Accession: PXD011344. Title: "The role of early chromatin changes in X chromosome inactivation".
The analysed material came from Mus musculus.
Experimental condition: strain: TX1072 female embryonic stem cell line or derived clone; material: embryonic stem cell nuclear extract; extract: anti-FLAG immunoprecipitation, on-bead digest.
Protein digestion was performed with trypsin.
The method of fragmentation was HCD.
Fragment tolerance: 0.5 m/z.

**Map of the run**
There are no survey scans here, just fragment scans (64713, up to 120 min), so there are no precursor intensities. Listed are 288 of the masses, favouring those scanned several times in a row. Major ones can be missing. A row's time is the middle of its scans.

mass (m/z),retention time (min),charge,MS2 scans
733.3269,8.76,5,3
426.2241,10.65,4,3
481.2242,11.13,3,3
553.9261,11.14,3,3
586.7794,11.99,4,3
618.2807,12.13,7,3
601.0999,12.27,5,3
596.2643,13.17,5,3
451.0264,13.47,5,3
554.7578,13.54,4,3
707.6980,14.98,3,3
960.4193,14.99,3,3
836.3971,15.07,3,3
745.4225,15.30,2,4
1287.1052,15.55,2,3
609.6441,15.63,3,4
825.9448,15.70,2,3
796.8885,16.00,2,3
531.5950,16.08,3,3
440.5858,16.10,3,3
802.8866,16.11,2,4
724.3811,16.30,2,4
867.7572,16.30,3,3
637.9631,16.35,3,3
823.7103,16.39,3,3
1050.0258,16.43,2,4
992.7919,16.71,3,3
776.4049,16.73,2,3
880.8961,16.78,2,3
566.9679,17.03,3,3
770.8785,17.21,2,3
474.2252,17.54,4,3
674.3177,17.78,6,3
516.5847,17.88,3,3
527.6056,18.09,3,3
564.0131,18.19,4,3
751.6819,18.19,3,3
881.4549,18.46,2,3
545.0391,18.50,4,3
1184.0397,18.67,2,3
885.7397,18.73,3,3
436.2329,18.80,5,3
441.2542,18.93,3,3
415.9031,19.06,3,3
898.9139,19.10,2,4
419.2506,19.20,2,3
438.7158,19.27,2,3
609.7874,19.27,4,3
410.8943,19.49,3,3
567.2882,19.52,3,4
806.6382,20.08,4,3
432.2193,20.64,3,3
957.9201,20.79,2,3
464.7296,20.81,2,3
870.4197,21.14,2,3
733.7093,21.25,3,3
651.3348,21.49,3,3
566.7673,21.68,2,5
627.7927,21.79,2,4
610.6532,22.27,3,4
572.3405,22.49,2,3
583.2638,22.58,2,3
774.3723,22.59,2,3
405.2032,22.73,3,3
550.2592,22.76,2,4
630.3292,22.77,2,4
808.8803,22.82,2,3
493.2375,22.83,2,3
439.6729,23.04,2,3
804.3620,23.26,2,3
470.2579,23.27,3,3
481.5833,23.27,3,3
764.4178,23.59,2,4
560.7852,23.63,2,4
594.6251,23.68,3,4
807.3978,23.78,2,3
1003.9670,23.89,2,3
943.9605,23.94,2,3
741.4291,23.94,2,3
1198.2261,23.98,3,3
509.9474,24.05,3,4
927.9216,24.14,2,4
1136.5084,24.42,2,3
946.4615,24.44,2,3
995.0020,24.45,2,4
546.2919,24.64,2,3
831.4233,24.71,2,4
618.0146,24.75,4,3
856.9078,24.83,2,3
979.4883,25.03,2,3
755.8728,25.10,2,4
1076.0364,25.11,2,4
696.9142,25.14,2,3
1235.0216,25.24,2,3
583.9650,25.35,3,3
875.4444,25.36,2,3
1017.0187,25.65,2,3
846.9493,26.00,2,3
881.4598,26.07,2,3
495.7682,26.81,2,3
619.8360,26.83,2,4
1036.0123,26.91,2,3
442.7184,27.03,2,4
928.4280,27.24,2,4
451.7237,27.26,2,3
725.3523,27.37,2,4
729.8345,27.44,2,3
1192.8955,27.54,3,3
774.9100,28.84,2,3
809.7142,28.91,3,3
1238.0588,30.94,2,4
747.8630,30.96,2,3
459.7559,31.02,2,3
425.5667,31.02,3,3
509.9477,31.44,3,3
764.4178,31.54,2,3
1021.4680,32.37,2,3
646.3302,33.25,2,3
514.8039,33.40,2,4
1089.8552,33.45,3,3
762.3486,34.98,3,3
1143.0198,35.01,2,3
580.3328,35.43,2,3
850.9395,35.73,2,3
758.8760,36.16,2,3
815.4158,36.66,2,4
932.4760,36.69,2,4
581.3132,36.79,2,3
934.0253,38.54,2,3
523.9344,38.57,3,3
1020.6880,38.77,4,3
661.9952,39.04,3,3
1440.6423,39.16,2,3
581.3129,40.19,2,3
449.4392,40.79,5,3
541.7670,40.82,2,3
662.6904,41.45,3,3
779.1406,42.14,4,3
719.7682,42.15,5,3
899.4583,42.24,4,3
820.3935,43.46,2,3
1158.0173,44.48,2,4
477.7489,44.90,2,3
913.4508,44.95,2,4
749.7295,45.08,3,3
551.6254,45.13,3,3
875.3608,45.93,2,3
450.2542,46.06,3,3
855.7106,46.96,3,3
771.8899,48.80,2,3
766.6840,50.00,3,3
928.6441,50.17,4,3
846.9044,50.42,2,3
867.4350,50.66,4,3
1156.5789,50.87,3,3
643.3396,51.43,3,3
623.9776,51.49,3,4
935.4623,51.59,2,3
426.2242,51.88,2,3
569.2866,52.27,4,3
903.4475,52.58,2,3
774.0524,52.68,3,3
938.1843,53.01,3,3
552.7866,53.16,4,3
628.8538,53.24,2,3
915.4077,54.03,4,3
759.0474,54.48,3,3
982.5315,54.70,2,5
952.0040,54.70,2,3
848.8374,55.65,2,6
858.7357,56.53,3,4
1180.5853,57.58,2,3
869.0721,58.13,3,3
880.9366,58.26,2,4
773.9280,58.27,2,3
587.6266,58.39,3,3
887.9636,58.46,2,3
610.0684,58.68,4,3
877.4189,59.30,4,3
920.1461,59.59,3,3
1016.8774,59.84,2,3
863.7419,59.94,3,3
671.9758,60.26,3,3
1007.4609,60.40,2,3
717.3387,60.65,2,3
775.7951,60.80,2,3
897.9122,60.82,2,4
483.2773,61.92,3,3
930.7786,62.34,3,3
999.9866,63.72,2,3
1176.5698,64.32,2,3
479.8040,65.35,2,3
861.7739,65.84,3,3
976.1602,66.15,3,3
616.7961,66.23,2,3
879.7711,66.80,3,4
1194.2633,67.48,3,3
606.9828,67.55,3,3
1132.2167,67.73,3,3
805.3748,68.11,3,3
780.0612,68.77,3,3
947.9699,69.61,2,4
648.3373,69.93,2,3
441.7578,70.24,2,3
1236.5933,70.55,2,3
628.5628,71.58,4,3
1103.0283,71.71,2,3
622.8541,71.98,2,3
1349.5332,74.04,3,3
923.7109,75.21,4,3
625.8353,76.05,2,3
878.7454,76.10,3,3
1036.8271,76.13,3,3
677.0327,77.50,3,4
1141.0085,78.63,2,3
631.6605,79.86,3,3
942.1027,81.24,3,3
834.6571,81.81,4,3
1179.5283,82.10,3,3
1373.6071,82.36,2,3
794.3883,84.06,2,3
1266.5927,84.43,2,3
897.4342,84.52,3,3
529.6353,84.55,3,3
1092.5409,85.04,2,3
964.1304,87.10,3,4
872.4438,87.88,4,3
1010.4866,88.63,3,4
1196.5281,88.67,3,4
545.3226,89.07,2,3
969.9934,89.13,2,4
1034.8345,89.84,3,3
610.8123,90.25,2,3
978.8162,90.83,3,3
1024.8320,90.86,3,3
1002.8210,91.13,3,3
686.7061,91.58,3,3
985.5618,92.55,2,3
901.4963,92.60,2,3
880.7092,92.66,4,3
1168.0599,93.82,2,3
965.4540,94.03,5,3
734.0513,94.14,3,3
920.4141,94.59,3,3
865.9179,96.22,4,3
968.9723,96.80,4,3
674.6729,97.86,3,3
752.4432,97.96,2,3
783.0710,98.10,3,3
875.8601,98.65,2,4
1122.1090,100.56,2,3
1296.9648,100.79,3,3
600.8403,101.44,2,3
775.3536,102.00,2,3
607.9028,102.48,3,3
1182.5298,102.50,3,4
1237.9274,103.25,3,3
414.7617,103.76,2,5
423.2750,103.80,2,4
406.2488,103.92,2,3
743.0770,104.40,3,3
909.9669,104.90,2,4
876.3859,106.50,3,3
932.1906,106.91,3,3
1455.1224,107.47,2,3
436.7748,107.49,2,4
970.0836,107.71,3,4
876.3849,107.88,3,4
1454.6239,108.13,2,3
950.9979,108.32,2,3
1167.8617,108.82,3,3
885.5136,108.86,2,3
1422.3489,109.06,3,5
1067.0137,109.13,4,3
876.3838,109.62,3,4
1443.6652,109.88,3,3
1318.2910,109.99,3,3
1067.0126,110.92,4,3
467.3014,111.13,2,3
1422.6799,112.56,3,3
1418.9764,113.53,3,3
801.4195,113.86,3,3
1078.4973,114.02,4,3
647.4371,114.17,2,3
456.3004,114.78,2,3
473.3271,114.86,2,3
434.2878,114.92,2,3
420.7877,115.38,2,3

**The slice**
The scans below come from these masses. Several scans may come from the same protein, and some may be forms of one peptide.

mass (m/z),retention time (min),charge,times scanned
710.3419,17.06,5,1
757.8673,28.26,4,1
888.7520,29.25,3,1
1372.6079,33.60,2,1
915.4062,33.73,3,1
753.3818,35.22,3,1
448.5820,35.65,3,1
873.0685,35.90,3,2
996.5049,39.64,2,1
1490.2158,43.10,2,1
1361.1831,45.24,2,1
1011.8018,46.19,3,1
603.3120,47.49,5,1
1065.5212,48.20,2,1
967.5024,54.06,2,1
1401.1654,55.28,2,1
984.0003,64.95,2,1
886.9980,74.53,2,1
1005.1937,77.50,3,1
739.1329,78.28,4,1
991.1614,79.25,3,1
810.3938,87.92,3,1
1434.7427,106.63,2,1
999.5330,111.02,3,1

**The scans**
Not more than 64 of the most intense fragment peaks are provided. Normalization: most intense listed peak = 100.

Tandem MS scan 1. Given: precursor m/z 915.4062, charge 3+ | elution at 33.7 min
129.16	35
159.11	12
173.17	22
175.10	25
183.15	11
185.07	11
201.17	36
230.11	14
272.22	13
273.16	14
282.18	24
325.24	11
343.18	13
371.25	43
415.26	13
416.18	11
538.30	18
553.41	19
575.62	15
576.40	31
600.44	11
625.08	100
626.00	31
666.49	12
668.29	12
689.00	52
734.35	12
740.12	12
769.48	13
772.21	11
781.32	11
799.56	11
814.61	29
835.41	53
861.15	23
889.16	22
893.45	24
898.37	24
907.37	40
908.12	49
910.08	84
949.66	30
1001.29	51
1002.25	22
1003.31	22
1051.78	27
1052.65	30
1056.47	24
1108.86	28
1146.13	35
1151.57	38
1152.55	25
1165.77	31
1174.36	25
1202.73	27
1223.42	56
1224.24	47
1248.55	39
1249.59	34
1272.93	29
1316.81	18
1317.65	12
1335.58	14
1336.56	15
Likeliest peptide: LSVDNNTSATDYKSPPAENSDS[+79.9663]PVR
Reliability: probable
From: Supervillin (Svil, Q8K4L3)
Matched peaks: 173.17 -> a2 | 175.10 -> y1 | 183.15 -> b2-H2O | 201.17 -> b2 | 272.22 -> a3 | 282.18 -> b3-H2O | 371.25 -> y3 | 415.26 -> b4 | 538.30 -> y4 | 625.08 -> y11^2 | 668.29 -> y12^2 | 740.12 -> b14-H2O^2 or y6 | 1001.29 -> y18^2 | 1051.78 -> y19^2 | 1108.86 -> y20^2 | 1151.57 -> y10 | 1152.55 -> y10 iso1 | 1165.77 -> y21^2 | 1174.36 -> y22-H3PO4^2 | 1223.42 -> y22^2 | 1248.55 -> y11 | 1249.59 -> y11 iso1 | 1272.93 -> y23^2 | 1335.58 -> y12 | 1336.56 -> y12 iso1

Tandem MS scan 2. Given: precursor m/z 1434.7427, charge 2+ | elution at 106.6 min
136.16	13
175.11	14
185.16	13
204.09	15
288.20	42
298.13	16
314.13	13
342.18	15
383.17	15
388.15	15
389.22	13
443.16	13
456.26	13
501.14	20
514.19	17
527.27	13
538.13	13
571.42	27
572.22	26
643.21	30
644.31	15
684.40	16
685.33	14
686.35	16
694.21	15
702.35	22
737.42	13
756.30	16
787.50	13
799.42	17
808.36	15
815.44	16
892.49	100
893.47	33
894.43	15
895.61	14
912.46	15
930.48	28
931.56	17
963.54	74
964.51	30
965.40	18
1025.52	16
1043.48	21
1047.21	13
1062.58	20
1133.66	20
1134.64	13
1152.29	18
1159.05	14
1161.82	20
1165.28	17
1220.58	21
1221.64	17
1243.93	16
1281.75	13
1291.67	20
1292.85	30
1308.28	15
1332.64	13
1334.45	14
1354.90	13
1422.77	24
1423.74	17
Likeliest peptide: LISFSPTVNTSVSIMASAVAPTYAGDLR
Reliability: probable
From: Supervillin (Svil, Q8K4L3)
Matched peaks: 136.16 -> immonium Y | 175.11 -> y1 | 288.20 -> y2 | 314.13 -> b3 | 443.16 -> y4-NH3 or b4-H2O | 892.49 -> y8 | 893.47 -> y8 iso1 | 963.54 -> y9 | 964.51 -> y9 iso1 | 1043.48 -> b10-NH3 | 1062.58 -> y10 | 1133.66 -> y11 | 1134.64 -> y11 iso1 | 1220.58 -> y12 | 1221.64 -> y12 iso1 | 1291.67 -> y13 | 1422.77 -> y14 | 1423.74 -> y14 iso1

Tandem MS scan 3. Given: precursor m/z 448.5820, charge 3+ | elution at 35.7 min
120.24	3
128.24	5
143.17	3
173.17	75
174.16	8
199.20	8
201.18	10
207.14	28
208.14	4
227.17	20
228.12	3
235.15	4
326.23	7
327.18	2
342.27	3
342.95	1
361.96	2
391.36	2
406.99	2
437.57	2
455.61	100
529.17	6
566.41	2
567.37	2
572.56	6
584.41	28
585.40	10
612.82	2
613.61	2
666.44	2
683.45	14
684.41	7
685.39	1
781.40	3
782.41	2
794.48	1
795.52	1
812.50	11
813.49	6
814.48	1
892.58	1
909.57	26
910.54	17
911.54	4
Likeliest peptide: SISFPEVPRSPK
Reliability: secure
From: Supervillin (Svil, Q8K4L3)
Matched peaks: 120.24 -> immonium F | 173.17 -> a2 | 201.18 -> b2 | 227.17 -> y2-NH3 | 342.27 -> y6^2 | 455.61 -> y8^2 | 567.37 -> y5-NH3 | 572.56 -> y10^2 | 584.41 -> y5 | 585.40 -> y5 iso1 | 666.44 -> y6-NH3 | 683.45 -> y6 | 684.41 -> y6 iso1 | 812.50 -> y7 | 813.49 -> y7 iso1 | 909.57 -> y8 | 910.54 -> y8 iso1

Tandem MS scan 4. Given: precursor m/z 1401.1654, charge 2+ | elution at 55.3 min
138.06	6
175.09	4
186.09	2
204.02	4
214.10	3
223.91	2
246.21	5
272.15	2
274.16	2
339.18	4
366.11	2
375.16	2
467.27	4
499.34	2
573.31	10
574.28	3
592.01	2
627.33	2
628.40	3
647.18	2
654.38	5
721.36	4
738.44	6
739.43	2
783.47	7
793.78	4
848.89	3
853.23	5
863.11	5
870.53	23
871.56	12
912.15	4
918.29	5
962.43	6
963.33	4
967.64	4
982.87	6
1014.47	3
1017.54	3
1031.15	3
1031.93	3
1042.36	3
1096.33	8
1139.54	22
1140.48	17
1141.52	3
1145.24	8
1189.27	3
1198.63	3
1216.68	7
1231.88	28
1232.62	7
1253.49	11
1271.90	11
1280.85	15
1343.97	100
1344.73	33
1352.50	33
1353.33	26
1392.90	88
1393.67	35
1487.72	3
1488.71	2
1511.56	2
Likeliest peptide: not identified

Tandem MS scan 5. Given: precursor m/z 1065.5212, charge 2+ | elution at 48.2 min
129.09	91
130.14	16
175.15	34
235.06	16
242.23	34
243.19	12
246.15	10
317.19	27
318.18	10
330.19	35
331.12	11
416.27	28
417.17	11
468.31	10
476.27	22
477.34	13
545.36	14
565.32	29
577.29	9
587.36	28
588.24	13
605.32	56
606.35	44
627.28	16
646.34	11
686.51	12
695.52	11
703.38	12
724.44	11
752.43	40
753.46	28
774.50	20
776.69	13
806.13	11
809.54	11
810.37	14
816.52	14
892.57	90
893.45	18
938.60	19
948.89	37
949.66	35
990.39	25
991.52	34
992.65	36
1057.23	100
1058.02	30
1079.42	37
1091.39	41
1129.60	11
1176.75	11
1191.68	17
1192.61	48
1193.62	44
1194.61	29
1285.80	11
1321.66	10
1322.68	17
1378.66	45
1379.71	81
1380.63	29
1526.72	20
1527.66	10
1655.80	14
Likeliest peptide: FSLKEFGETTSEQTEVAAR
Reliability: secure
From: Supervillin (Svil, Q8K4L3)
Matched peaks: 175.15 -> y1 | 235.06 -> b2 | 246.15 -> y2 | 317.19 -> y3 | 330.19 -> b3-H2O | 416.27 -> y4 | 417.17 -> y4 iso1 | 476.27 -> b4 | 545.36 -> y5 | 577.29 -> a5 | 587.36 -> b5-H2O | 605.32 -> b5 | 646.34 -> y6 | 724.44 -> a6 | 752.43 -> b6 | 774.50 -> y7 | 809.54 -> b7 | 938.60 -> b8 | 948.89 -> y17^2 | 990.39 -> y9 | 1091.39 -> y10 | 1192.61 -> y11 | 1193.62 -> y11 iso1 | 1321.66 -> y12 | 1378.66 -> y13

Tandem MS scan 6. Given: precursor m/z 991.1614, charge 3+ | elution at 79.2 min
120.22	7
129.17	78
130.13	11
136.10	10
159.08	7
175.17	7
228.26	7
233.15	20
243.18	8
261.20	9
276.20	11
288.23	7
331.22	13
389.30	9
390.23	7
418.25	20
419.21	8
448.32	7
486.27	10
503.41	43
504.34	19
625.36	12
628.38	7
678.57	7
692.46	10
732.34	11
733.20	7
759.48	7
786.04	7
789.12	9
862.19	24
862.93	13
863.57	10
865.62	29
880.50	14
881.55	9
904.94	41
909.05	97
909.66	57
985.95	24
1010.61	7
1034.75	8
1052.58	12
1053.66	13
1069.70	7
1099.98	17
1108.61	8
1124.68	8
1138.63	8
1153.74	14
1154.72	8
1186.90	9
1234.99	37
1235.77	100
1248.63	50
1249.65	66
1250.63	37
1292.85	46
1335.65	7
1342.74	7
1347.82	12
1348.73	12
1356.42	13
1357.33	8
Likeliest peptide: LFKN[+0.9840]PCAMFASGEVKVPVGDSFLDSPSK
Reliability: outside chance
Other candidates: LFKNPCAMFASGEVKVPVGDSFLDSPSK via the M+1 peak [outside chance]
Deamidation and a 13C precursor both add about 1 Da.
From: Supervillin (Svil, Q8K4L3), if the peptide is right
Matched peaks (first sequence): 120.22 -> immonium F | 129.17 -> y1-H2O | 233.15 -> a2 | 243.18 -> b2-H2O | 261.20 -> b2 | 331.22 -> y3 | 389.30 -> b3 | 418.25 -> y4 | 486.27 -> b4-H2O | 628.38 -> y6-H2O | 862.19 -> y25^3 or b16^2 | 880.50 -> y8 | 881.55 -> y8 iso1 | 904.94 -> y26^3 | 1052.58 -> y10 | 1053.66 -> b9 | 1124.68 -> b10 | 1234.99 -> y24^2 | 1248.63 -> y12 | 1347.82 -> y13 | 1348.73 -> y13 iso1 | 1356.42 -> y26^2

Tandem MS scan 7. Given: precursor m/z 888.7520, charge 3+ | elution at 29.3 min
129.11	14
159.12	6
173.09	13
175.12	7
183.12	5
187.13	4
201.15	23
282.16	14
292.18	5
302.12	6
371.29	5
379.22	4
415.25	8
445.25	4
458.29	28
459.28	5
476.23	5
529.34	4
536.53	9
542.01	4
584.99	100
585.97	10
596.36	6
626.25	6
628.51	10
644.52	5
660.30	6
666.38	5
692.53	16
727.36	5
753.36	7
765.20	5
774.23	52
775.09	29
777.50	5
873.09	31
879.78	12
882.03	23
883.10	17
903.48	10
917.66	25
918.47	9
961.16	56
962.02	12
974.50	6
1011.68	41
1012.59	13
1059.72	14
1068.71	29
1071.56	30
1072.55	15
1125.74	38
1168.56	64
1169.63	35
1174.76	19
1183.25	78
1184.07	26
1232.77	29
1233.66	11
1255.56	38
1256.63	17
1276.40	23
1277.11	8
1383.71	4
Relative to scan 1, the neutral mass is about 79.96 Da lighter. Recurring here: scan 1's b2, b4, y1 and y3. Shifted by that mass, divided by the ion's charge: scan 1's y4 to 458.29, y10 to 1071.56, y11 to 1168.56, y11^2 to 584.99, y12 to 1255.56.
Likeliest peptide: LSVDNNTSATDYKSPPAENSDSPVR
Reliability: secure
From: Supervillin (Svil, Q8K4L3)
Matched peaks: 173.09 -> a2 | 175.12 -> y1 | 183.12 -> b2-H2O | 201.15 -> b2 | 282.16 -> b3-H2O | 371.29 -> y3 | 415.25 -> b4 | 458.29 -> y4 | 459.28 -> y4 iso1 | 529.34 -> b5 | 536.53 -> y10^2 | 584.99 -> y11^2 | 626.25 -> b6-NH3 | 628.51 -> y12^2 | 660.30 -> y6 | 692.53 -> y13^2 | 727.36 -> b7-NH3 | 774.23 -> y7 or y14^2 | 882.03 -> y16^2 | 903.48 -> y8 | 917.66 -> y17^2 | 961.16 -> y18^2 | 974.50 -> y9 | 1011.68 -> y19^2 | 1059.72 -> y20-H2O^2 | 1068.71 -> y20^2 | 1071.56 -> y10 | 1072.55 -> y10 iso1 | 1125.74 -> y21^2 | 1168.56 -> y11 | 1169.63 -> y11 iso1 | 1183.25 -> y22^2 | 1232.77 -> y23^2 | 1255.56 -> y12 | 1256.63 -> y12 iso1 | 1276.40 -> y24^2 | 1383.71 -> y13

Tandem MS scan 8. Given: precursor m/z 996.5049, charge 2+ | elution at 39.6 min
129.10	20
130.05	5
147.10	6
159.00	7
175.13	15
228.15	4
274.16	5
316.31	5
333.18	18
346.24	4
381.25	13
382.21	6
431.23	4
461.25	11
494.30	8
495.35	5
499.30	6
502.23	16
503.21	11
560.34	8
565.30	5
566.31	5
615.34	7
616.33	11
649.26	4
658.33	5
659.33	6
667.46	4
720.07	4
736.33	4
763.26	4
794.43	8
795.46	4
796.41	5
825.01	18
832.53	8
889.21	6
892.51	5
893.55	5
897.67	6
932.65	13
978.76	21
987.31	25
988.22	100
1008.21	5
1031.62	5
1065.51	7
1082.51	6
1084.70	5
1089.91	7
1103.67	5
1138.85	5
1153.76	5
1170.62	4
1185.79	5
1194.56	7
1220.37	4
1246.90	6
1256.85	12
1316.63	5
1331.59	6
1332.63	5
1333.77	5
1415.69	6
Likeliest peptide: QSIGQFHEGDAYVVKWK
Reliability: secure
From: Supervillin (Svil, Q8K4L3)
Matched peaks: 129.10 -> y1-H2O | 147.10 -> y1 | 159.00 -> immonium W | 333.18 -> y2 | 461.25 -> y3 | 560.34 -> y4 | 659.33 -> y5 | 832.53 -> y14^2 | 893.55 -> y7 | 932.65 -> y16^2 | 987.31 -> parent-H2O^2 | 1065.51 -> y9 | 1082.51 -> b10-NH3 | 1170.62 -> b11 | 1194.56 -> y10 | 1316.63 -> b12-NH3 | 1331.59 -> y11 | 1332.63 -> y11 iso1 | 1415.69 -> b13-NH3

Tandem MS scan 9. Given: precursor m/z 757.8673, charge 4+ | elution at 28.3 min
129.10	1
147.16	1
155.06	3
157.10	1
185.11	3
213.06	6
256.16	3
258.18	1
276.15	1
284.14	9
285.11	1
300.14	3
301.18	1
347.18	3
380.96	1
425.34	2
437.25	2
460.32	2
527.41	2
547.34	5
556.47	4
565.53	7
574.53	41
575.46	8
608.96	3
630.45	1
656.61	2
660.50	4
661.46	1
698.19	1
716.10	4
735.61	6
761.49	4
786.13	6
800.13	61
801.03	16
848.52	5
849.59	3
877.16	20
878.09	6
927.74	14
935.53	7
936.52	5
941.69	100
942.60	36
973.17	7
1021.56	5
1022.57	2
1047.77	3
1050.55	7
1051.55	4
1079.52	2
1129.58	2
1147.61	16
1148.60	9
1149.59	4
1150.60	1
Likeliest peptide: ALARDQANEGRESAEPGEPDSSTLSLAEK
Reliability: secure
From: Supervillin (Svil, Q8K4L3)
Matched peaks: 147.16 -> y1 | 185.11 -> b2 | 256.16 -> b3 | 276.15 -> y2 | 347.18 -> y3 | 460.32 -> y4 | 547.34 -> y5 | 574.53 -> y11^2 | 660.50 -> y6 | 661.46 -> y6 iso1 | 716.10 -> y14^2 | 735.61 -> b14^2 | 761.49 -> y7 | 800.13 -> b15^2 | 877.16 -> b17^2 | 935.53 -> y9 | 936.52 -> y9 iso1 | 941.69 -> b18^2 | 1021.56 -> y20-H2O^2 | 1047.77 -> b20^2 | 1050.55 -> y10 | 1051.55 -> y10 iso1 | 1147.61 -> y11 | 1148.60 -> y11 iso1

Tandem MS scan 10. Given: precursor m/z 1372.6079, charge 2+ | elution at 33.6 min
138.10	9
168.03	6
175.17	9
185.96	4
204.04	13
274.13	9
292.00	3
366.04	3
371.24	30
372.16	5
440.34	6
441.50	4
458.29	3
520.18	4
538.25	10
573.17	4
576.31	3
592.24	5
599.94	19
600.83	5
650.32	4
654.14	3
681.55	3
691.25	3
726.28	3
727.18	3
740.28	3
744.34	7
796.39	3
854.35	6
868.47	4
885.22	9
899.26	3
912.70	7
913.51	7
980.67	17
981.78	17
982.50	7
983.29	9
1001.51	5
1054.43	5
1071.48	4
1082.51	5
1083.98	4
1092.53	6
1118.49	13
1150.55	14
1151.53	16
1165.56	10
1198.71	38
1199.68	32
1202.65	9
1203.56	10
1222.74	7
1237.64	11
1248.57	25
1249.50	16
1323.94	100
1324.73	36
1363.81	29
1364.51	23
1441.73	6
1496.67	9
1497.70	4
Same neutral mass as scan 1, in a different charge state and at about the same time. The peaks in common include that scan's y1, y3, y4, y10, y11 and y21^2.
Likeliest peptide: LSVDNNTSATDYKSPPAENSDS[+79.9663]PVR
Reliability: probable
Other candidates: LSVDNNTSATDYKSPPAENS[+79.9663]DSPVR [outside chance]
Localization is not certain.
From: Supervillin (Svil, Q8K4L3)
Matched peaks (first sequence): 175.17 -> y1 | 274.13 -> y2 | 371.24 -> y3 | 372.16 -> y3 iso1 | 440.34 -> y4-H3PO4 | 520.18 -> y4-H2O | 538.25 -> y4 | 726.28 -> b7-H2O | 740.28 -> y6 | 744.34 -> b7 | 854.35 -> y7 | 983.29 -> y8 | 1054.43 -> y9 | 1118.49 -> b11 | 1150.55 -> y11-H3PO4 | 1151.53 -> y10 | 1165.56 -> y21^2 | 1237.64 -> y12-H3PO4 | 1248.57 -> y11 | 1249.50 -> y11 iso1 | 1323.94 -> parent-H3PO4^2 | 1363.81 -> parent-H2O^2 | 1496.67 -> b14 | 1497.70 -> b14 iso1

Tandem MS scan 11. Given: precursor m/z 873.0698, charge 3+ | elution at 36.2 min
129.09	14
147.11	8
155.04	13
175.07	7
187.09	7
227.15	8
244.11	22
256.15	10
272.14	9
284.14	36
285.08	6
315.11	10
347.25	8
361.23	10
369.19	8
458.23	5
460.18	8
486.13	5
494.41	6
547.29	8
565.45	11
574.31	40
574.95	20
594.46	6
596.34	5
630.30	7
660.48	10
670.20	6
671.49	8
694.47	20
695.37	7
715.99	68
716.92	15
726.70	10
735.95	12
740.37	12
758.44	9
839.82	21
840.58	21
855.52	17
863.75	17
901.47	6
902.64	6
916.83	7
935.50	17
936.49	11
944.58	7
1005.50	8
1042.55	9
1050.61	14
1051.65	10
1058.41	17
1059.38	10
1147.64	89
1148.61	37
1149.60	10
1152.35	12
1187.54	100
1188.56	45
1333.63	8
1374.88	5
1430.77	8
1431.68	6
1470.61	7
Relative to scan 9, the neutral mass is about 411.25 Da lighter. Shared peaks include scan 9's y4, y5, y6, y9, y10, y11, y11^2 and y14^2. Shifted by that mass, divided by the ion's charge: that scan's b15^2 to 594.46 (b11^2 here), b17^2 to 671.49 (b13^2 here), b18^2 to 735.95 (b14^2 here).
Likeliest peptide: DQANEGRESAEPGEPDSSTLSLAEK
Reliability: secure
From: Supervillin (Svil, Q8K4L3)
Matched peaks: 129.09 -> y1-H2O | 147.11 -> y1 | 227.15 -> b2-NH3 | 244.11 -> b2 | 315.11 -> b3 | 347.25 -> y3 | 460.18 -> y4 | 494.41 -> b9^2 | 547.29 -> y5 | 574.31 -> y11^2 | 594.46 -> b11^2 | 660.48 -> y6 | 671.49 -> b13^2 | 715.99 -> y14^2 | 735.95 -> b14^2 | 935.50 -> y9 | 936.49 -> y9 iso1 | 1050.61 -> y10 | 1051.65 -> y10 iso1 | 1058.41 -> b10 | 1059.38 -> b10 iso1 | 1147.64 -> y11 | 1148.61 -> y11 iso1 | 1152.35 -> y22^2 | 1187.54 -> b11 or y23^2 | 1333.63 -> y13 | 1430.77 -> y14 | 1431.68 -> y14 iso1 | 1470.61 -> b14

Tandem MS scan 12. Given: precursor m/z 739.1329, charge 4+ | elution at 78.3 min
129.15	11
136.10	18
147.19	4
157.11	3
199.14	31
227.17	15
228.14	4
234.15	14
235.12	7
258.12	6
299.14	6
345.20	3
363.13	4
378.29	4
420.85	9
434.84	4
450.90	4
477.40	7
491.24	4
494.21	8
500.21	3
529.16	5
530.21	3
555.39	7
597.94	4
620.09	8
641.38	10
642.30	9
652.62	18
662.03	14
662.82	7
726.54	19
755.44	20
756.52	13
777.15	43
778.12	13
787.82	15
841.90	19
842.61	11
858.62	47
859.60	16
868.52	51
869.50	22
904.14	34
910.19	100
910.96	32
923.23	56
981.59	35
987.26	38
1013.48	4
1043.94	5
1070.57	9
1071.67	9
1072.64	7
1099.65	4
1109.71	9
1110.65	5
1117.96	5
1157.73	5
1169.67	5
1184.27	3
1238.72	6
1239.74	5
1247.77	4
Likeliest peptide: LLAARDDLLQEYTEQRLNVAFMESK
Reliability: secure
From: Supervillin (Svil, Q8K4L3)
Matched peaks: 129.15 -> y1-H2O | 136.10 -> immonium Y | 147.19 -> y1 | 199.14 -> a2 | 227.17 -> b2 | 234.15 -> y2 | 345.20 -> y3-H2O | 363.13 -> y3 | 378.29 -> b7^2 | 434.84 -> b8^2 | 491.24 -> b9^2 | 494.21 -> y4 | 555.39 -> b10^2 | 597.94 -> y10^2 | 620.09 -> b11^2 | 641.38 -> y5 | 662.03 -> y11^2 | 726.54 -> y12^2 | 755.44 -> b7 | 777.15 -> y13^2 | 858.62 -> y14^2 | 868.52 -> b8 | 869.50 -> b8 iso1 | 910.19 -> y23^3 | 923.23 -> y15^2 | 981.59 -> b9 | 987.26 -> y16^2 | 1109.71 -> b10 | 1110.65 -> b10 iso1 | 1238.72 -> b11 | 1239.74 -> b11 iso1

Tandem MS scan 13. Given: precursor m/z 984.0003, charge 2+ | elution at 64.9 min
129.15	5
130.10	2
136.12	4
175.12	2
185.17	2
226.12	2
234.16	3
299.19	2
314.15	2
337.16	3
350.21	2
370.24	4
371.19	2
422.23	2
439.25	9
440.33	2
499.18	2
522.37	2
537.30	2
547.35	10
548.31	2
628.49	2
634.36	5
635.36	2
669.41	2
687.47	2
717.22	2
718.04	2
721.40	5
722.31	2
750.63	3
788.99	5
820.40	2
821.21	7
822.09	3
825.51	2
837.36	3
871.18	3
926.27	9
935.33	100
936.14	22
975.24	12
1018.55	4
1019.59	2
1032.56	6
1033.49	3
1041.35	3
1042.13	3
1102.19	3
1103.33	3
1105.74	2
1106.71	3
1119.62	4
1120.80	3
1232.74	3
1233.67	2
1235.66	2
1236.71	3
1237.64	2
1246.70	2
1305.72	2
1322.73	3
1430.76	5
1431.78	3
Likeliest peptide: KGLAS[+79.9663]PTSITPISSPLCSK
Reliability: secure
From: Supervillin (Svil, Q8K4L3)
Matched peaks: 129.15 -> y1-H2O | 234.16 -> y2 | 299.19 -> b3 | 337.16 -> y3 | 370.24 -> b4 | 439.25 -> b5-H3PO4 | 440.33 -> b5-H3PO4 iso1 | 537.30 -> b5 | 547.35 -> y5 | 548.31 -> y5 iso1 | 721.40 -> y7 | 722.31 -> y7 iso1 | 837.36 -> b9-H3PO4 | 871.18 -> y18-H3PO4^2 | 935.33 -> parent-H3PO4^2 | 975.24 -> parent-H2O^2 | 1018.55 -> b10-H2O | 1032.56 -> y10 | 1033.49 -> y10 iso1 | 1232.74 -> y12 | 1233.67 -> y12 iso1 | 1235.66 -> b13-H3PO4 | 1246.70 -> b12 | 1305.72 -> a13 | 1322.73 -> b14-H3PO4 | 1430.76 -> y14 | 1431.78 -> y14 iso1

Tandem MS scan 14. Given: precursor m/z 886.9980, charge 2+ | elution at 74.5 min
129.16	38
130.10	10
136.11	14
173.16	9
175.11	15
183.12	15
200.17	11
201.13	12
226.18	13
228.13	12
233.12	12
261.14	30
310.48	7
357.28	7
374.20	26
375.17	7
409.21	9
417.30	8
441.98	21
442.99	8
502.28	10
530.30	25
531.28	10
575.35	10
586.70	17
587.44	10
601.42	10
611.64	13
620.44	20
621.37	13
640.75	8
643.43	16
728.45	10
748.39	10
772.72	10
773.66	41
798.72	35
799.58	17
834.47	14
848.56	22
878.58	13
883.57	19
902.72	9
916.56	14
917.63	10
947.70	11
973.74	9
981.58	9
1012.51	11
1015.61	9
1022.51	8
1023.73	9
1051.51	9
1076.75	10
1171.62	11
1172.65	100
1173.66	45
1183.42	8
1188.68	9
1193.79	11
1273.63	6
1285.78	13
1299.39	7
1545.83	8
Likeliest peptide: VKPYLPQICGTVLWR
Reliability: secure
From: Splicing factor 3B subunit 1 (Sf3b1, Q99NB9)
Matched peaks: 136.11 -> immonium Y | 175.11 -> y1 | 200.17 -> a2 | 228.13 -> b2 | 601.42 -> b5 | 643.43 -> y11^2 | 773.66 -> y13^2 | 834.47 -> y7 | 947.70 -> y8 | 1172.65 -> y10 | 1173.66 -> y10 iso1 | 1285.78 -> y11 | 1545.83 -> y13

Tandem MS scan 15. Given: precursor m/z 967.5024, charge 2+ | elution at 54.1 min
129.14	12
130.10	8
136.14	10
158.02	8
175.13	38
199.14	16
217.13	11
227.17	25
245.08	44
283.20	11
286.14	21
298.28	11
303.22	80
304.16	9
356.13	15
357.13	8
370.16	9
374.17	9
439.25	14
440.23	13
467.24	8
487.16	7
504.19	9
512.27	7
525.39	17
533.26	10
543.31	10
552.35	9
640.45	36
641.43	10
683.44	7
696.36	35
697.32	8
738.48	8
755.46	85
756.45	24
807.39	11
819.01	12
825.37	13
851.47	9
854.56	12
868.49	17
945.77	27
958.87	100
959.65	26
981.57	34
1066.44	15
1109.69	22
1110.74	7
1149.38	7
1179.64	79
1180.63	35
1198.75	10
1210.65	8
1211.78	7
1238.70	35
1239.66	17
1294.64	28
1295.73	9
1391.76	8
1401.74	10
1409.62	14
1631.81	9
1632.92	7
Compared with scan 12, this peptide measures about 1019.51 Da lighter. The peaks in common include scan 12's b2, b7, b8, b9, b10 and b11.
Likeliest peptide: LLAARDDLLQEYTEQR
Reliability: secure
From: Supervillin (Svil, Q8K4L3)
Matched peaks: 136.14 -> immonium Y | 158.02 -> y1-NH3 | 175.13 -> y1 | 199.14 -> a2 | 227.17 -> b2 | 286.14 -> y2-NH3 | 298.28 -> b3 | 303.22 -> y2 | 525.39 -> b5 | 533.26 -> y4 | 640.45 -> b6 | 641.43 -> b6 iso1 | 696.36 -> y5 | 697.32 -> y5 iso1 | 738.48 -> b7-NH3 | 755.46 -> b7 | 756.45 -> b7 iso1 | 807.39 -> y6-H2O | 819.01 -> y13^2 | 825.37 -> y6 | 851.47 -> b8-NH3 | 854.56 -> y14^2 | 868.49 -> b8 | 958.87 -> parent-H2O^2 | 981.57 -> b9 | 1066.44 -> y8 | 1109.69 -> b10 | 1110.74 -> b10 iso1 | 1179.64 -> y9 | 1180.63 -> y9 iso1 | 1210.65 -> a11 | 1238.70 -> b11 | 1239.66 -> b11 iso1 | 1294.64 -> y10 | 1295.73 -> y10 iso1 | 1391.76 -> y11-H2O | 1401.74 -> b12 | 1409.62 -> y11 | 1631.81 -> b14 | 1632.92 -> b14 iso1

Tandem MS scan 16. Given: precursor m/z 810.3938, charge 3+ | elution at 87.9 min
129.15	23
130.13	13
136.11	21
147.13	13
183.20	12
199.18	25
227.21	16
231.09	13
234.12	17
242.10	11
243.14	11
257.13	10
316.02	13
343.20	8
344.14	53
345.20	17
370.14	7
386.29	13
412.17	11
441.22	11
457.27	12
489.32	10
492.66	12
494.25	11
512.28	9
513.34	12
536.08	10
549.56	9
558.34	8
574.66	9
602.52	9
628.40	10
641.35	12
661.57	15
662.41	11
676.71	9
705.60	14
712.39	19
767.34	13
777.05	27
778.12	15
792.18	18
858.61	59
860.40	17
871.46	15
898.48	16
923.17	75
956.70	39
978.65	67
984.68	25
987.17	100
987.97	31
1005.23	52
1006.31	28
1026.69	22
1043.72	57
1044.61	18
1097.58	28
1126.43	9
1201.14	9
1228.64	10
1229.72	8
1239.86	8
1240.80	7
Against scan 12, this peptide measures about 524.34 Da lighter. Shared peaks include that scan's y1, y2, y4, y5, y13^2, y14^2, y15^2 and y16^2. Shifted by that mass: that scan's b7 to 231.09 (b2 here), b8 to 344.14 (b3 here), b9 to 457.27 (b4 here).
Likeliest peptide: DDLLQEYTEQRLNVAFMESK
Reliability: secure
From: Supervillin (Svil, Q8K4L3)
Matched peaks: 129.15 -> y1-H2O | 136.11 -> immonium Y | 147.13 -> y1 | 231.09 -> b2 | 234.12 -> y2 | 316.02 -> a3 | 344.14 -> b3 | 457.27 -> b4 | 494.25 -> y4 | 641.35 -> y5 | 712.39 -> y6 | 777.05 -> y13^2 | 858.61 -> y14^2 | 860.40 -> b7-NH3 | 923.17 -> y15^2 | 978.65 -> b8 | 987.17 -> y16^2 | 1043.72 -> y17^2

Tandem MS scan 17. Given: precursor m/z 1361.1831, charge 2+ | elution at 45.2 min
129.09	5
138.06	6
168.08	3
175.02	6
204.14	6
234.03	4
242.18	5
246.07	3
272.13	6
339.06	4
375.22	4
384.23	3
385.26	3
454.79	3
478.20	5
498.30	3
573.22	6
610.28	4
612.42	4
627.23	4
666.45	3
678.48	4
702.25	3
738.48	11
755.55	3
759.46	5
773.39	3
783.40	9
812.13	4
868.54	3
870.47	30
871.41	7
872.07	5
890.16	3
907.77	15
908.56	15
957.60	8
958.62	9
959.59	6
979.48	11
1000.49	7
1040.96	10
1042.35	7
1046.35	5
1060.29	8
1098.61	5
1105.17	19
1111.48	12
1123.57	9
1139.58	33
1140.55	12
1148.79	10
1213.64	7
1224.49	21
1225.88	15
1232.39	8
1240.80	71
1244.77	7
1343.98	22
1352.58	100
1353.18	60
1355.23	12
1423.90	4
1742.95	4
Likeliest peptide: QIPSSPLQQPASPNHPGDSPLPTEAR
Reliability: secure
From: Supervillin (Svil, Q8K4L3)
Matched peaks: 175.02 -> y1 | 242.18 -> b2 | 246.07 -> y2 | 339.06 -> b3 | 375.22 -> y3 | 573.22 -> y5 | 610.28 -> b6 | 783.40 -> y7 | 870.47 -> y8 | 871.41 -> y8 iso1 | 872.07 -> y17^2 | 979.48 -> b9 | 1042.35 -> y10 | 1105.17 -> y21^2 | 1123.57 -> b22^2 | 1139.58 -> y11 | 1140.55 -> y11 iso1 | 1148.79 -> y22^2 | 1240.80 -> y24^2 | 1352.58 -> parent-H2O^2 | 1742.95 -> y17

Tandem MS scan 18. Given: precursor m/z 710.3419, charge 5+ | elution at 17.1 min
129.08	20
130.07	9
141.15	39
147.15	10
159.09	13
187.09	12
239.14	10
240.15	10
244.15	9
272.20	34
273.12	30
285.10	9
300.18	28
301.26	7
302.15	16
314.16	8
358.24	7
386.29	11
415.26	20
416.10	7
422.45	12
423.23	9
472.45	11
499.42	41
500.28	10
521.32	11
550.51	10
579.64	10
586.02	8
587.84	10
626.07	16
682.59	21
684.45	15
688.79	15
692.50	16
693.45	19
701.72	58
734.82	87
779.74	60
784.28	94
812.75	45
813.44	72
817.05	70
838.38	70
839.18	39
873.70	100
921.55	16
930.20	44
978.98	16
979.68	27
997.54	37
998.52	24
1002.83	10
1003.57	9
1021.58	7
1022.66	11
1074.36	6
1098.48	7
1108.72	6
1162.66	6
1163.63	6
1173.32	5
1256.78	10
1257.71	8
Likeliest peptide: IWDPTPSHTPAGAATPGRGDTPGHATPGHGGATSSAR via the M+1 peak
Reliability: outside chance
Other candidates: IWDPTPSHTPAGAATPGR[+0.9840]GDTPGHATPGHGGATSSAR [outside chance]
From: Splicing factor 3B subunit 1 (Sf3b1, Q99NB9), if the peptide is right
Matched peaks (first sequence): 159.09 -> immonium W | 272.20 -> a2 | 300.18 -> b2 | 415.26 -> b3 | 416.10 -> b3 iso1 | 422.45 -> y9^2 | 499.42 -> y11^2 | 521.32 -> y5 | 692.50 -> b6-H2O | 701.72 -> b14^2 | 838.38 -> y28^3 | 978.98 -> y32^3 | 997.54 -> y11 | 998.52 -> y11 iso1 | 1022.66 -> y22^2 | 1098.48 -> y12 | 1108.72 -> y24^2 | 1256.78 -> y28^2

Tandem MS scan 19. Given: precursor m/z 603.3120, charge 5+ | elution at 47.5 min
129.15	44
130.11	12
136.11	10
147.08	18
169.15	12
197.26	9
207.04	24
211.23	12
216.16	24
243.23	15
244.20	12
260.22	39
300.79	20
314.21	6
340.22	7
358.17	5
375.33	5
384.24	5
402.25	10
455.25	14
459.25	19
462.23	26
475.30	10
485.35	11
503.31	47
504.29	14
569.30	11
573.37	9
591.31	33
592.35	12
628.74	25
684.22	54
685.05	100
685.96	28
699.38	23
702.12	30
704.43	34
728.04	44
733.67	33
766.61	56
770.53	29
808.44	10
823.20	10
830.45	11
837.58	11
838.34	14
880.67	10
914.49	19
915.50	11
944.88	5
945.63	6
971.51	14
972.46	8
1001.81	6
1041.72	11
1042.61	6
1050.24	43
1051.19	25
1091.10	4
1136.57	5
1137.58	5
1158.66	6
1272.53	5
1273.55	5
Likeliest peptide: SRGTTPVSKPLEDIEARPDMQLESDLK
Reliability: secure
From: Supervillin (Svil, Q8K4L3)
Matched peaks: 129.15 -> y1-H2O | 147.08 -> y1 | 216.16 -> a2 | 243.23 -> y2-NH3 or b5-H2O^2 | 260.22 -> y2 | 300.79 -> b6^2 | 358.17 -> y3-NH3 | 375.33 -> y3 | 384.24 -> b4-H2O | 402.25 -> b4 | 462.23 -> y4 | 475.30 -> a5 | 503.31 -> b5 | 504.29 -> b5 iso1 | 573.37 -> y5-H2O | 591.31 -> y5 | 592.35 -> y5 iso1 | 684.22 -> b19^3 | 685.05 -> b13^2 | 699.38 -> b7 | 702.12 -> y12^2 | 704.43 -> y6 | 728.04 -> b20^3 | 766.61 -> y13^2 | 770.53 -> b21^3 | 823.20 -> y14^2 | 837.58 -> y22^3 | 880.67 -> y15^2 | 914.49 -> b9 | 915.50 -> b9 iso1 | 944.88 -> y16^2 | 1001.81 -> y17^2 | 1050.24 -> y18^2 | 1091.10 -> b20^2 | 1158.66 -> y10-NH3

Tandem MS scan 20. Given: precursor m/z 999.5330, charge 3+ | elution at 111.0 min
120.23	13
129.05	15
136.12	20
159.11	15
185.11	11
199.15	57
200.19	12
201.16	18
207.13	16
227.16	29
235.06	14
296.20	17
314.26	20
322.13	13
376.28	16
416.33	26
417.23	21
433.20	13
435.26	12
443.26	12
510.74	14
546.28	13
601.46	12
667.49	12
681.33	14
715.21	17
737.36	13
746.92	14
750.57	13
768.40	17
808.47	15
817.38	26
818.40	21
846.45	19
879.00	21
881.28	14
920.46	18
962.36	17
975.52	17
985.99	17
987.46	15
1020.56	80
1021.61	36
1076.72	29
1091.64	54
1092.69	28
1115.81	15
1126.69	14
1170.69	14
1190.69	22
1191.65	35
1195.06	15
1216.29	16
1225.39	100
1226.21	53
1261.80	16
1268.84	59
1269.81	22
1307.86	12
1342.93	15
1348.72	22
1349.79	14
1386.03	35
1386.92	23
Compared with scan 2, the neutral mass is about 128.11 Da heavier. Recurring here: that scan's b3. Shifted by that mass: that scan's y2 to 416.33 (y3 here), y8 to 1020.56 (y9 here), y9 to 1091.64 (y10 here), y10 to 1190.69 (y11 here), y11 to 1261.80 (y12 here).
Likeliest peptide: LISFSPTVNTSVSIMASAVAPTYAGDLRK
Reliability: probable
From: Supervillin (Svil, Q8K4L3)
Matched peaks: 120.23 -> immonium F | 136.12 -> immonium Y | 199.15 -> a2 | 227.16 -> b2 | 296.20 -> b3-H2O | 314.26 -> b3 | 416.33 -> y3 | 443.26 -> b4-H2O | 546.28 -> y10^2 | 846.45 -> y25^3 | 1020.56 -> y9 | 1021.61 -> y9 iso1 | 1076.72 -> y21^2 | 1091.64 -> y10 | 1092.69 -> y10 iso1 | 1190.69 -> y11 | 1216.29 -> y24-H2O^2 | 1225.39 -> y24^2 | 1261.80 -> y12 | 1268.84 -> y25^2 | 1348.72 -> y13 | 1349.79 -> y13 iso1 | 1386.03 -> y27^2

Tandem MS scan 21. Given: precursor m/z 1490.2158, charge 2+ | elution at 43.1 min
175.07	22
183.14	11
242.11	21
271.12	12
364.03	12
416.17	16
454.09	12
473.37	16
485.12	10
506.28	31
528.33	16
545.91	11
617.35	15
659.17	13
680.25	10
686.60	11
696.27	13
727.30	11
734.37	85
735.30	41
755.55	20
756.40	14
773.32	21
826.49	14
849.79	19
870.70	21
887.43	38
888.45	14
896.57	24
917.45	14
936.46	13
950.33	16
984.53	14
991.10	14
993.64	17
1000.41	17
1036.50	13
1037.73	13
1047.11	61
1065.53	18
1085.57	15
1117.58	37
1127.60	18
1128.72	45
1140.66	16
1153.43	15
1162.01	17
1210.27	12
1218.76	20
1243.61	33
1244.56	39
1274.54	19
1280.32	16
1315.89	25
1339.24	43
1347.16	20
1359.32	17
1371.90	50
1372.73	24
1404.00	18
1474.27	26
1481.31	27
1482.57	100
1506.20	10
Likeliest peptide: SSLQENLDLKDKQASEENTDVETVMR
Reliability: probable
From: Supervillin (Svil, Q8K4L3)
Matched peaks: 175.07 -> b2 or y1 | 416.17 -> b4 | 506.28 -> y4 | 528.33 -> b5-NH3 | 617.35 -> y5-H2O | 659.17 -> b6 | 734.37 -> y6 | 735.30 -> y6 iso1 | 887.43 -> b8 | 888.45 -> b8 iso1 | 950.33 -> y8 | 1000.41 -> b9 | 1047.11 -> y18^2 | 1128.72 -> b10 | 1243.61 -> b11 | 1371.90 -> b12 | 1372.73 -> b12 iso1 | 1481.31 -> parent-H2O^2

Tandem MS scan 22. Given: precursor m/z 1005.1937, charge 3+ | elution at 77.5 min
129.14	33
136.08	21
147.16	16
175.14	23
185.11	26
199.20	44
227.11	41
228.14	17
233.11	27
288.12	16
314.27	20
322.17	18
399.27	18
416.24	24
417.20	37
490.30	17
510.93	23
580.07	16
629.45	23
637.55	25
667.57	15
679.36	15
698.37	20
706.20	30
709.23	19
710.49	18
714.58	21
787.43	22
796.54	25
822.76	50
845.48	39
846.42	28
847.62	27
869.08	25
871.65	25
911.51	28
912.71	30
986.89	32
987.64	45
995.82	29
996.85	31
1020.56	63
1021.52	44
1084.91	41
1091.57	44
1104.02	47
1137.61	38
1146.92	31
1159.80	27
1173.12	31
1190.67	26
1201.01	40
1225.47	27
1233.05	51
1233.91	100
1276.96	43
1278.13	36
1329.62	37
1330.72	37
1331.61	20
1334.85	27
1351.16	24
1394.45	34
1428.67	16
Likeliest peptide: LISFSPTVNTSVSIM[+15.9949]ASAVAPTYAGDLRK via the M+1 peak
Reliability: uncertain
Other candidates: LISFSPTVN[+0.9840]TSVSIM[+15.9949]ASAVAPTYAGDLRK [outside chance]
Deamidation and a 13C precursor both add about 1 Da.
From: Supervillin (Svil, Q8K4L3), if the peptide is right
Matched peaks (first sequence): 129.14 -> y1-H2O | 136.08 -> immonium Y | 147.16 -> y1 | 199.20 -> a2 | 227.11 -> b2 | 314.27 -> b3 | 399.27 -> y3-NH3 | 416.24 -> y3 | 510.93 -> y9^2 | 667.57 -> b13^2 | 710.49 -> y14^2 | 822.76 -> y24^3 | 845.48 -> b8 | 996.85 -> b20^2 | 1020.56 -> y9 | 1021.52 -> y9 iso1 | 1084.91 -> y21^2 | 1091.57 -> y10 | 1190.67 -> y11 | 1233.05 -> y24^2 | 1276.96 -> y25^2 | 1330.72 -> y13-H2O | 1331.61 -> y13-H2O iso1

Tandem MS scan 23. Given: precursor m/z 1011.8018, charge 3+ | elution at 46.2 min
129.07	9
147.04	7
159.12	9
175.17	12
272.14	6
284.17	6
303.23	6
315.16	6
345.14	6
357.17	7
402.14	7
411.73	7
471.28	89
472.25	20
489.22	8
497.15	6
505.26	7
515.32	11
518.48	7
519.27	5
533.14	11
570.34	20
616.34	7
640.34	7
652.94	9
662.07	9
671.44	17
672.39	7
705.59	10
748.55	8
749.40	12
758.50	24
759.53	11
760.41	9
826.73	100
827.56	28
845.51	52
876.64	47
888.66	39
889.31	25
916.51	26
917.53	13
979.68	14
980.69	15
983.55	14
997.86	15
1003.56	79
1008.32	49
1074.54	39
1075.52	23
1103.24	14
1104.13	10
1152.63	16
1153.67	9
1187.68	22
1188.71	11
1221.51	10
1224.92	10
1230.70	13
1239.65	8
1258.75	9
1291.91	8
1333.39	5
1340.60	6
Likeliest peptide: AGCSTITDSSSAASTSSSSSAIASASSTVPAGAR
Reliability: secure
From: E3 ubiquitin-protein ligase TRIP12 (Trip12, G5E870)
Matched peaks: 129.07 -> b2 | 175.17 -> y1 | 303.23 -> y3 | 357.17 -> y4-NH3 | 402.14 -> b5-H2O | 471.28 -> y5 | 472.25 -> y5 iso1 | 505.26 -> a6 | 515.32 -> b6-H2O | 533.14 -> b6 | 570.34 -> y6 | 616.34 -> b7-H2O | 671.44 -> y7 | 672.39 -> y7 iso1 | 749.40 -> b8 | 758.50 -> y8 | 759.53 -> y8 iso1 | 845.51 -> y9 | 888.66 -> b20^2 | 916.51 -> y10 | 917.53 -> y10 iso1 | 980.69 -> b22^2 | 1003.56 -> y11 | 1074.54 -> y12 | 1075.52 -> y12 iso1 | 1152.63 -> b13 | 1153.67 -> b13 iso1 | 1187.68 -> y13 | 1188.71 -> y13 iso1 | 1221.51 -> b14-H2O | 1239.65 -> b14 | 1258.75 -> y14 | 1340.60 -> b15

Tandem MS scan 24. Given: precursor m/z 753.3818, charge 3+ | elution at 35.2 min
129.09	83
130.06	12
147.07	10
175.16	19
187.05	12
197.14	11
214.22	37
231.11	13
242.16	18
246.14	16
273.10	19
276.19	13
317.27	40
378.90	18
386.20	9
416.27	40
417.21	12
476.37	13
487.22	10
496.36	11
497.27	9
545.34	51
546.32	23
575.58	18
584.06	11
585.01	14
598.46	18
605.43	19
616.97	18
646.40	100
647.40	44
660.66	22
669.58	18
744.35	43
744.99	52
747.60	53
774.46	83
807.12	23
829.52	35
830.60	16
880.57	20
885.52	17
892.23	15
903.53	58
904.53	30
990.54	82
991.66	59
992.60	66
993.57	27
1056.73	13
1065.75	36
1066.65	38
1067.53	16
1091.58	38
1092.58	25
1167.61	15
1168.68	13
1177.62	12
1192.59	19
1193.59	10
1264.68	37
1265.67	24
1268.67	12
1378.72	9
Relative to scan 5, the neutral mass is about 128.10 Da heavier. Shared peaks include scan 5's y4, y5, y6, y7, y9, y10, y11 and y13. Moved by the same mass: that scan's b6 to 880.57 (b7 here), b8 to 1066.65 (b9 here).
Likeliest peptide: KFSLKEFGETTSEQTEVAAR
Reliability: secure
From: Supervillin (Svil, Q8K4L3)
Matched peaks: 175.16 -> y1 | 246.14 -> y2 | 276.19 -> b2 | 317.27 -> y3 | 416.27 -> y4 | 417.21 -> y4 iso1 | 476.37 -> b4 | 545.34 -> y5 | 575.58 -> b10-H2O^2 | 646.40 -> y6 | 647.40 -> y6 iso1 | 669.58 -> b12-H2O^2 | 747.60 -> parent-H2O^3 | 774.46 -> y7 | 807.12 -> b14^2 | 880.57 -> b7 | 885.52 -> y8-H2O | 892.23 -> y16^2 | 903.53 -> y8 | 904.53 -> y8 iso1 | 990.54 -> y9 | 991.66 -> y9 iso1 | 1056.73 -> y19-H2O^2 | 1065.75 -> y19^2 | 1066.65 -> b9 | 1067.53 -> b9 iso1 | 1091.58 -> y10 | 1092.58 -> y10 iso1 | 1167.61 -> b10 | 1168.68 -> b10 iso1 | 1192.59 -> y11 | 1193.59 -> y11 iso1 | 1268.67 -> b11 | 1378.72 -> y13

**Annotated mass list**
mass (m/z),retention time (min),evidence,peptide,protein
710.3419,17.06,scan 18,IWDPTPSHTPAGAATPGRGDTPGHATPGHGGATSSAR via the M+1 peak (only a guess),"Sf3b1, if the peptide is right"
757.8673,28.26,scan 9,ALARDQANEGRESAEPGEPDSSTLSLAEK,Svil
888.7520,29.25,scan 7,LSVDNNTSATDYKSPPAENSDSPVR,Svil
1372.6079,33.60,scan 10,LSVDNNTSATDYKSPPAENSDS[+79.9663]PVR (site uncertain),Svil
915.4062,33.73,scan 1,LSVDNNTSATDYKSPPAENSDS[+79.9663]PVR,Svil
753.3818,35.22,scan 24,KFSLKEFGETTSEQTEVAAR,Svil
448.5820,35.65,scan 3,SISFPEVPRSPK,Svil
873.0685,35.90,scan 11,DQANEGRESAEPGEPDSSTLSLAEK,Svil
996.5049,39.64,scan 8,QSIGQFHEGDAYVVKWK,Svil
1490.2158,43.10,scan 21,SSLQENLDLKDKQASEENTDVETVMR,Svil
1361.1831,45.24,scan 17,QIPSSPLQQPASPNHPGDSPLPTEAR,Svil
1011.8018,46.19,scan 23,AGCSTITDSSSAASTSSSSSAIASASSTVPAGAR,Trip12
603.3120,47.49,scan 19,SRGTTPVSKPLEDIEARPDMQLESDLK,Svil
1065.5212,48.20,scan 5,FSLKEFGETTSEQTEVAAR,Svil
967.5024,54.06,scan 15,LLAARDDLLQEYTEQR,Svil
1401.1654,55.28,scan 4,unknown,-
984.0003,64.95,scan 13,KGLAS[+79.9663]PTSITPISSPLCSK,Svil
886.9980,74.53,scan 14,VKPYLPQICGTVLWR,Sf3b1
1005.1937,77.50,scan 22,LISFSPTVNTSVSIM[+15.9949]ASAVAPTYAGDLRK via the M+1 peak (uncertain),"Svil, if the peptide is right"
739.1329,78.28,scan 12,LLAARDDLLQEYTEQRLNVAFMESK,Svil
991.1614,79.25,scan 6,LFKN[+0.9840]PCAMFASGEVKVPVGDSFLDSPSK (only a guess),"Svil, if the peptide is right"
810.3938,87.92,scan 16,DDLLQEYTEQRLNVAFMESK,Svil
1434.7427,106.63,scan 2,LISFSPTVNTSVSIMASAVAPTYAGDLR,Svil
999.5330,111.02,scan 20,LISFSPTVNTSVSIMASAVAPTYAGDLRK,Svil

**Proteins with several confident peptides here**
- Scans 1, 2, 3, 5, 7, 8, 9, 10, 11, 12, 13, 15, 16, 17, 19, 20, 21 and 24: 16 peptides of Supervillin (Svil, Q8K4L3). These scans cover residues 218-255, 749-777, 827-880, 983-1028, 1177-1222, 1323-1347 and 1726-1742 of its 2170 residues. Scans 6 and 22 may belong here too.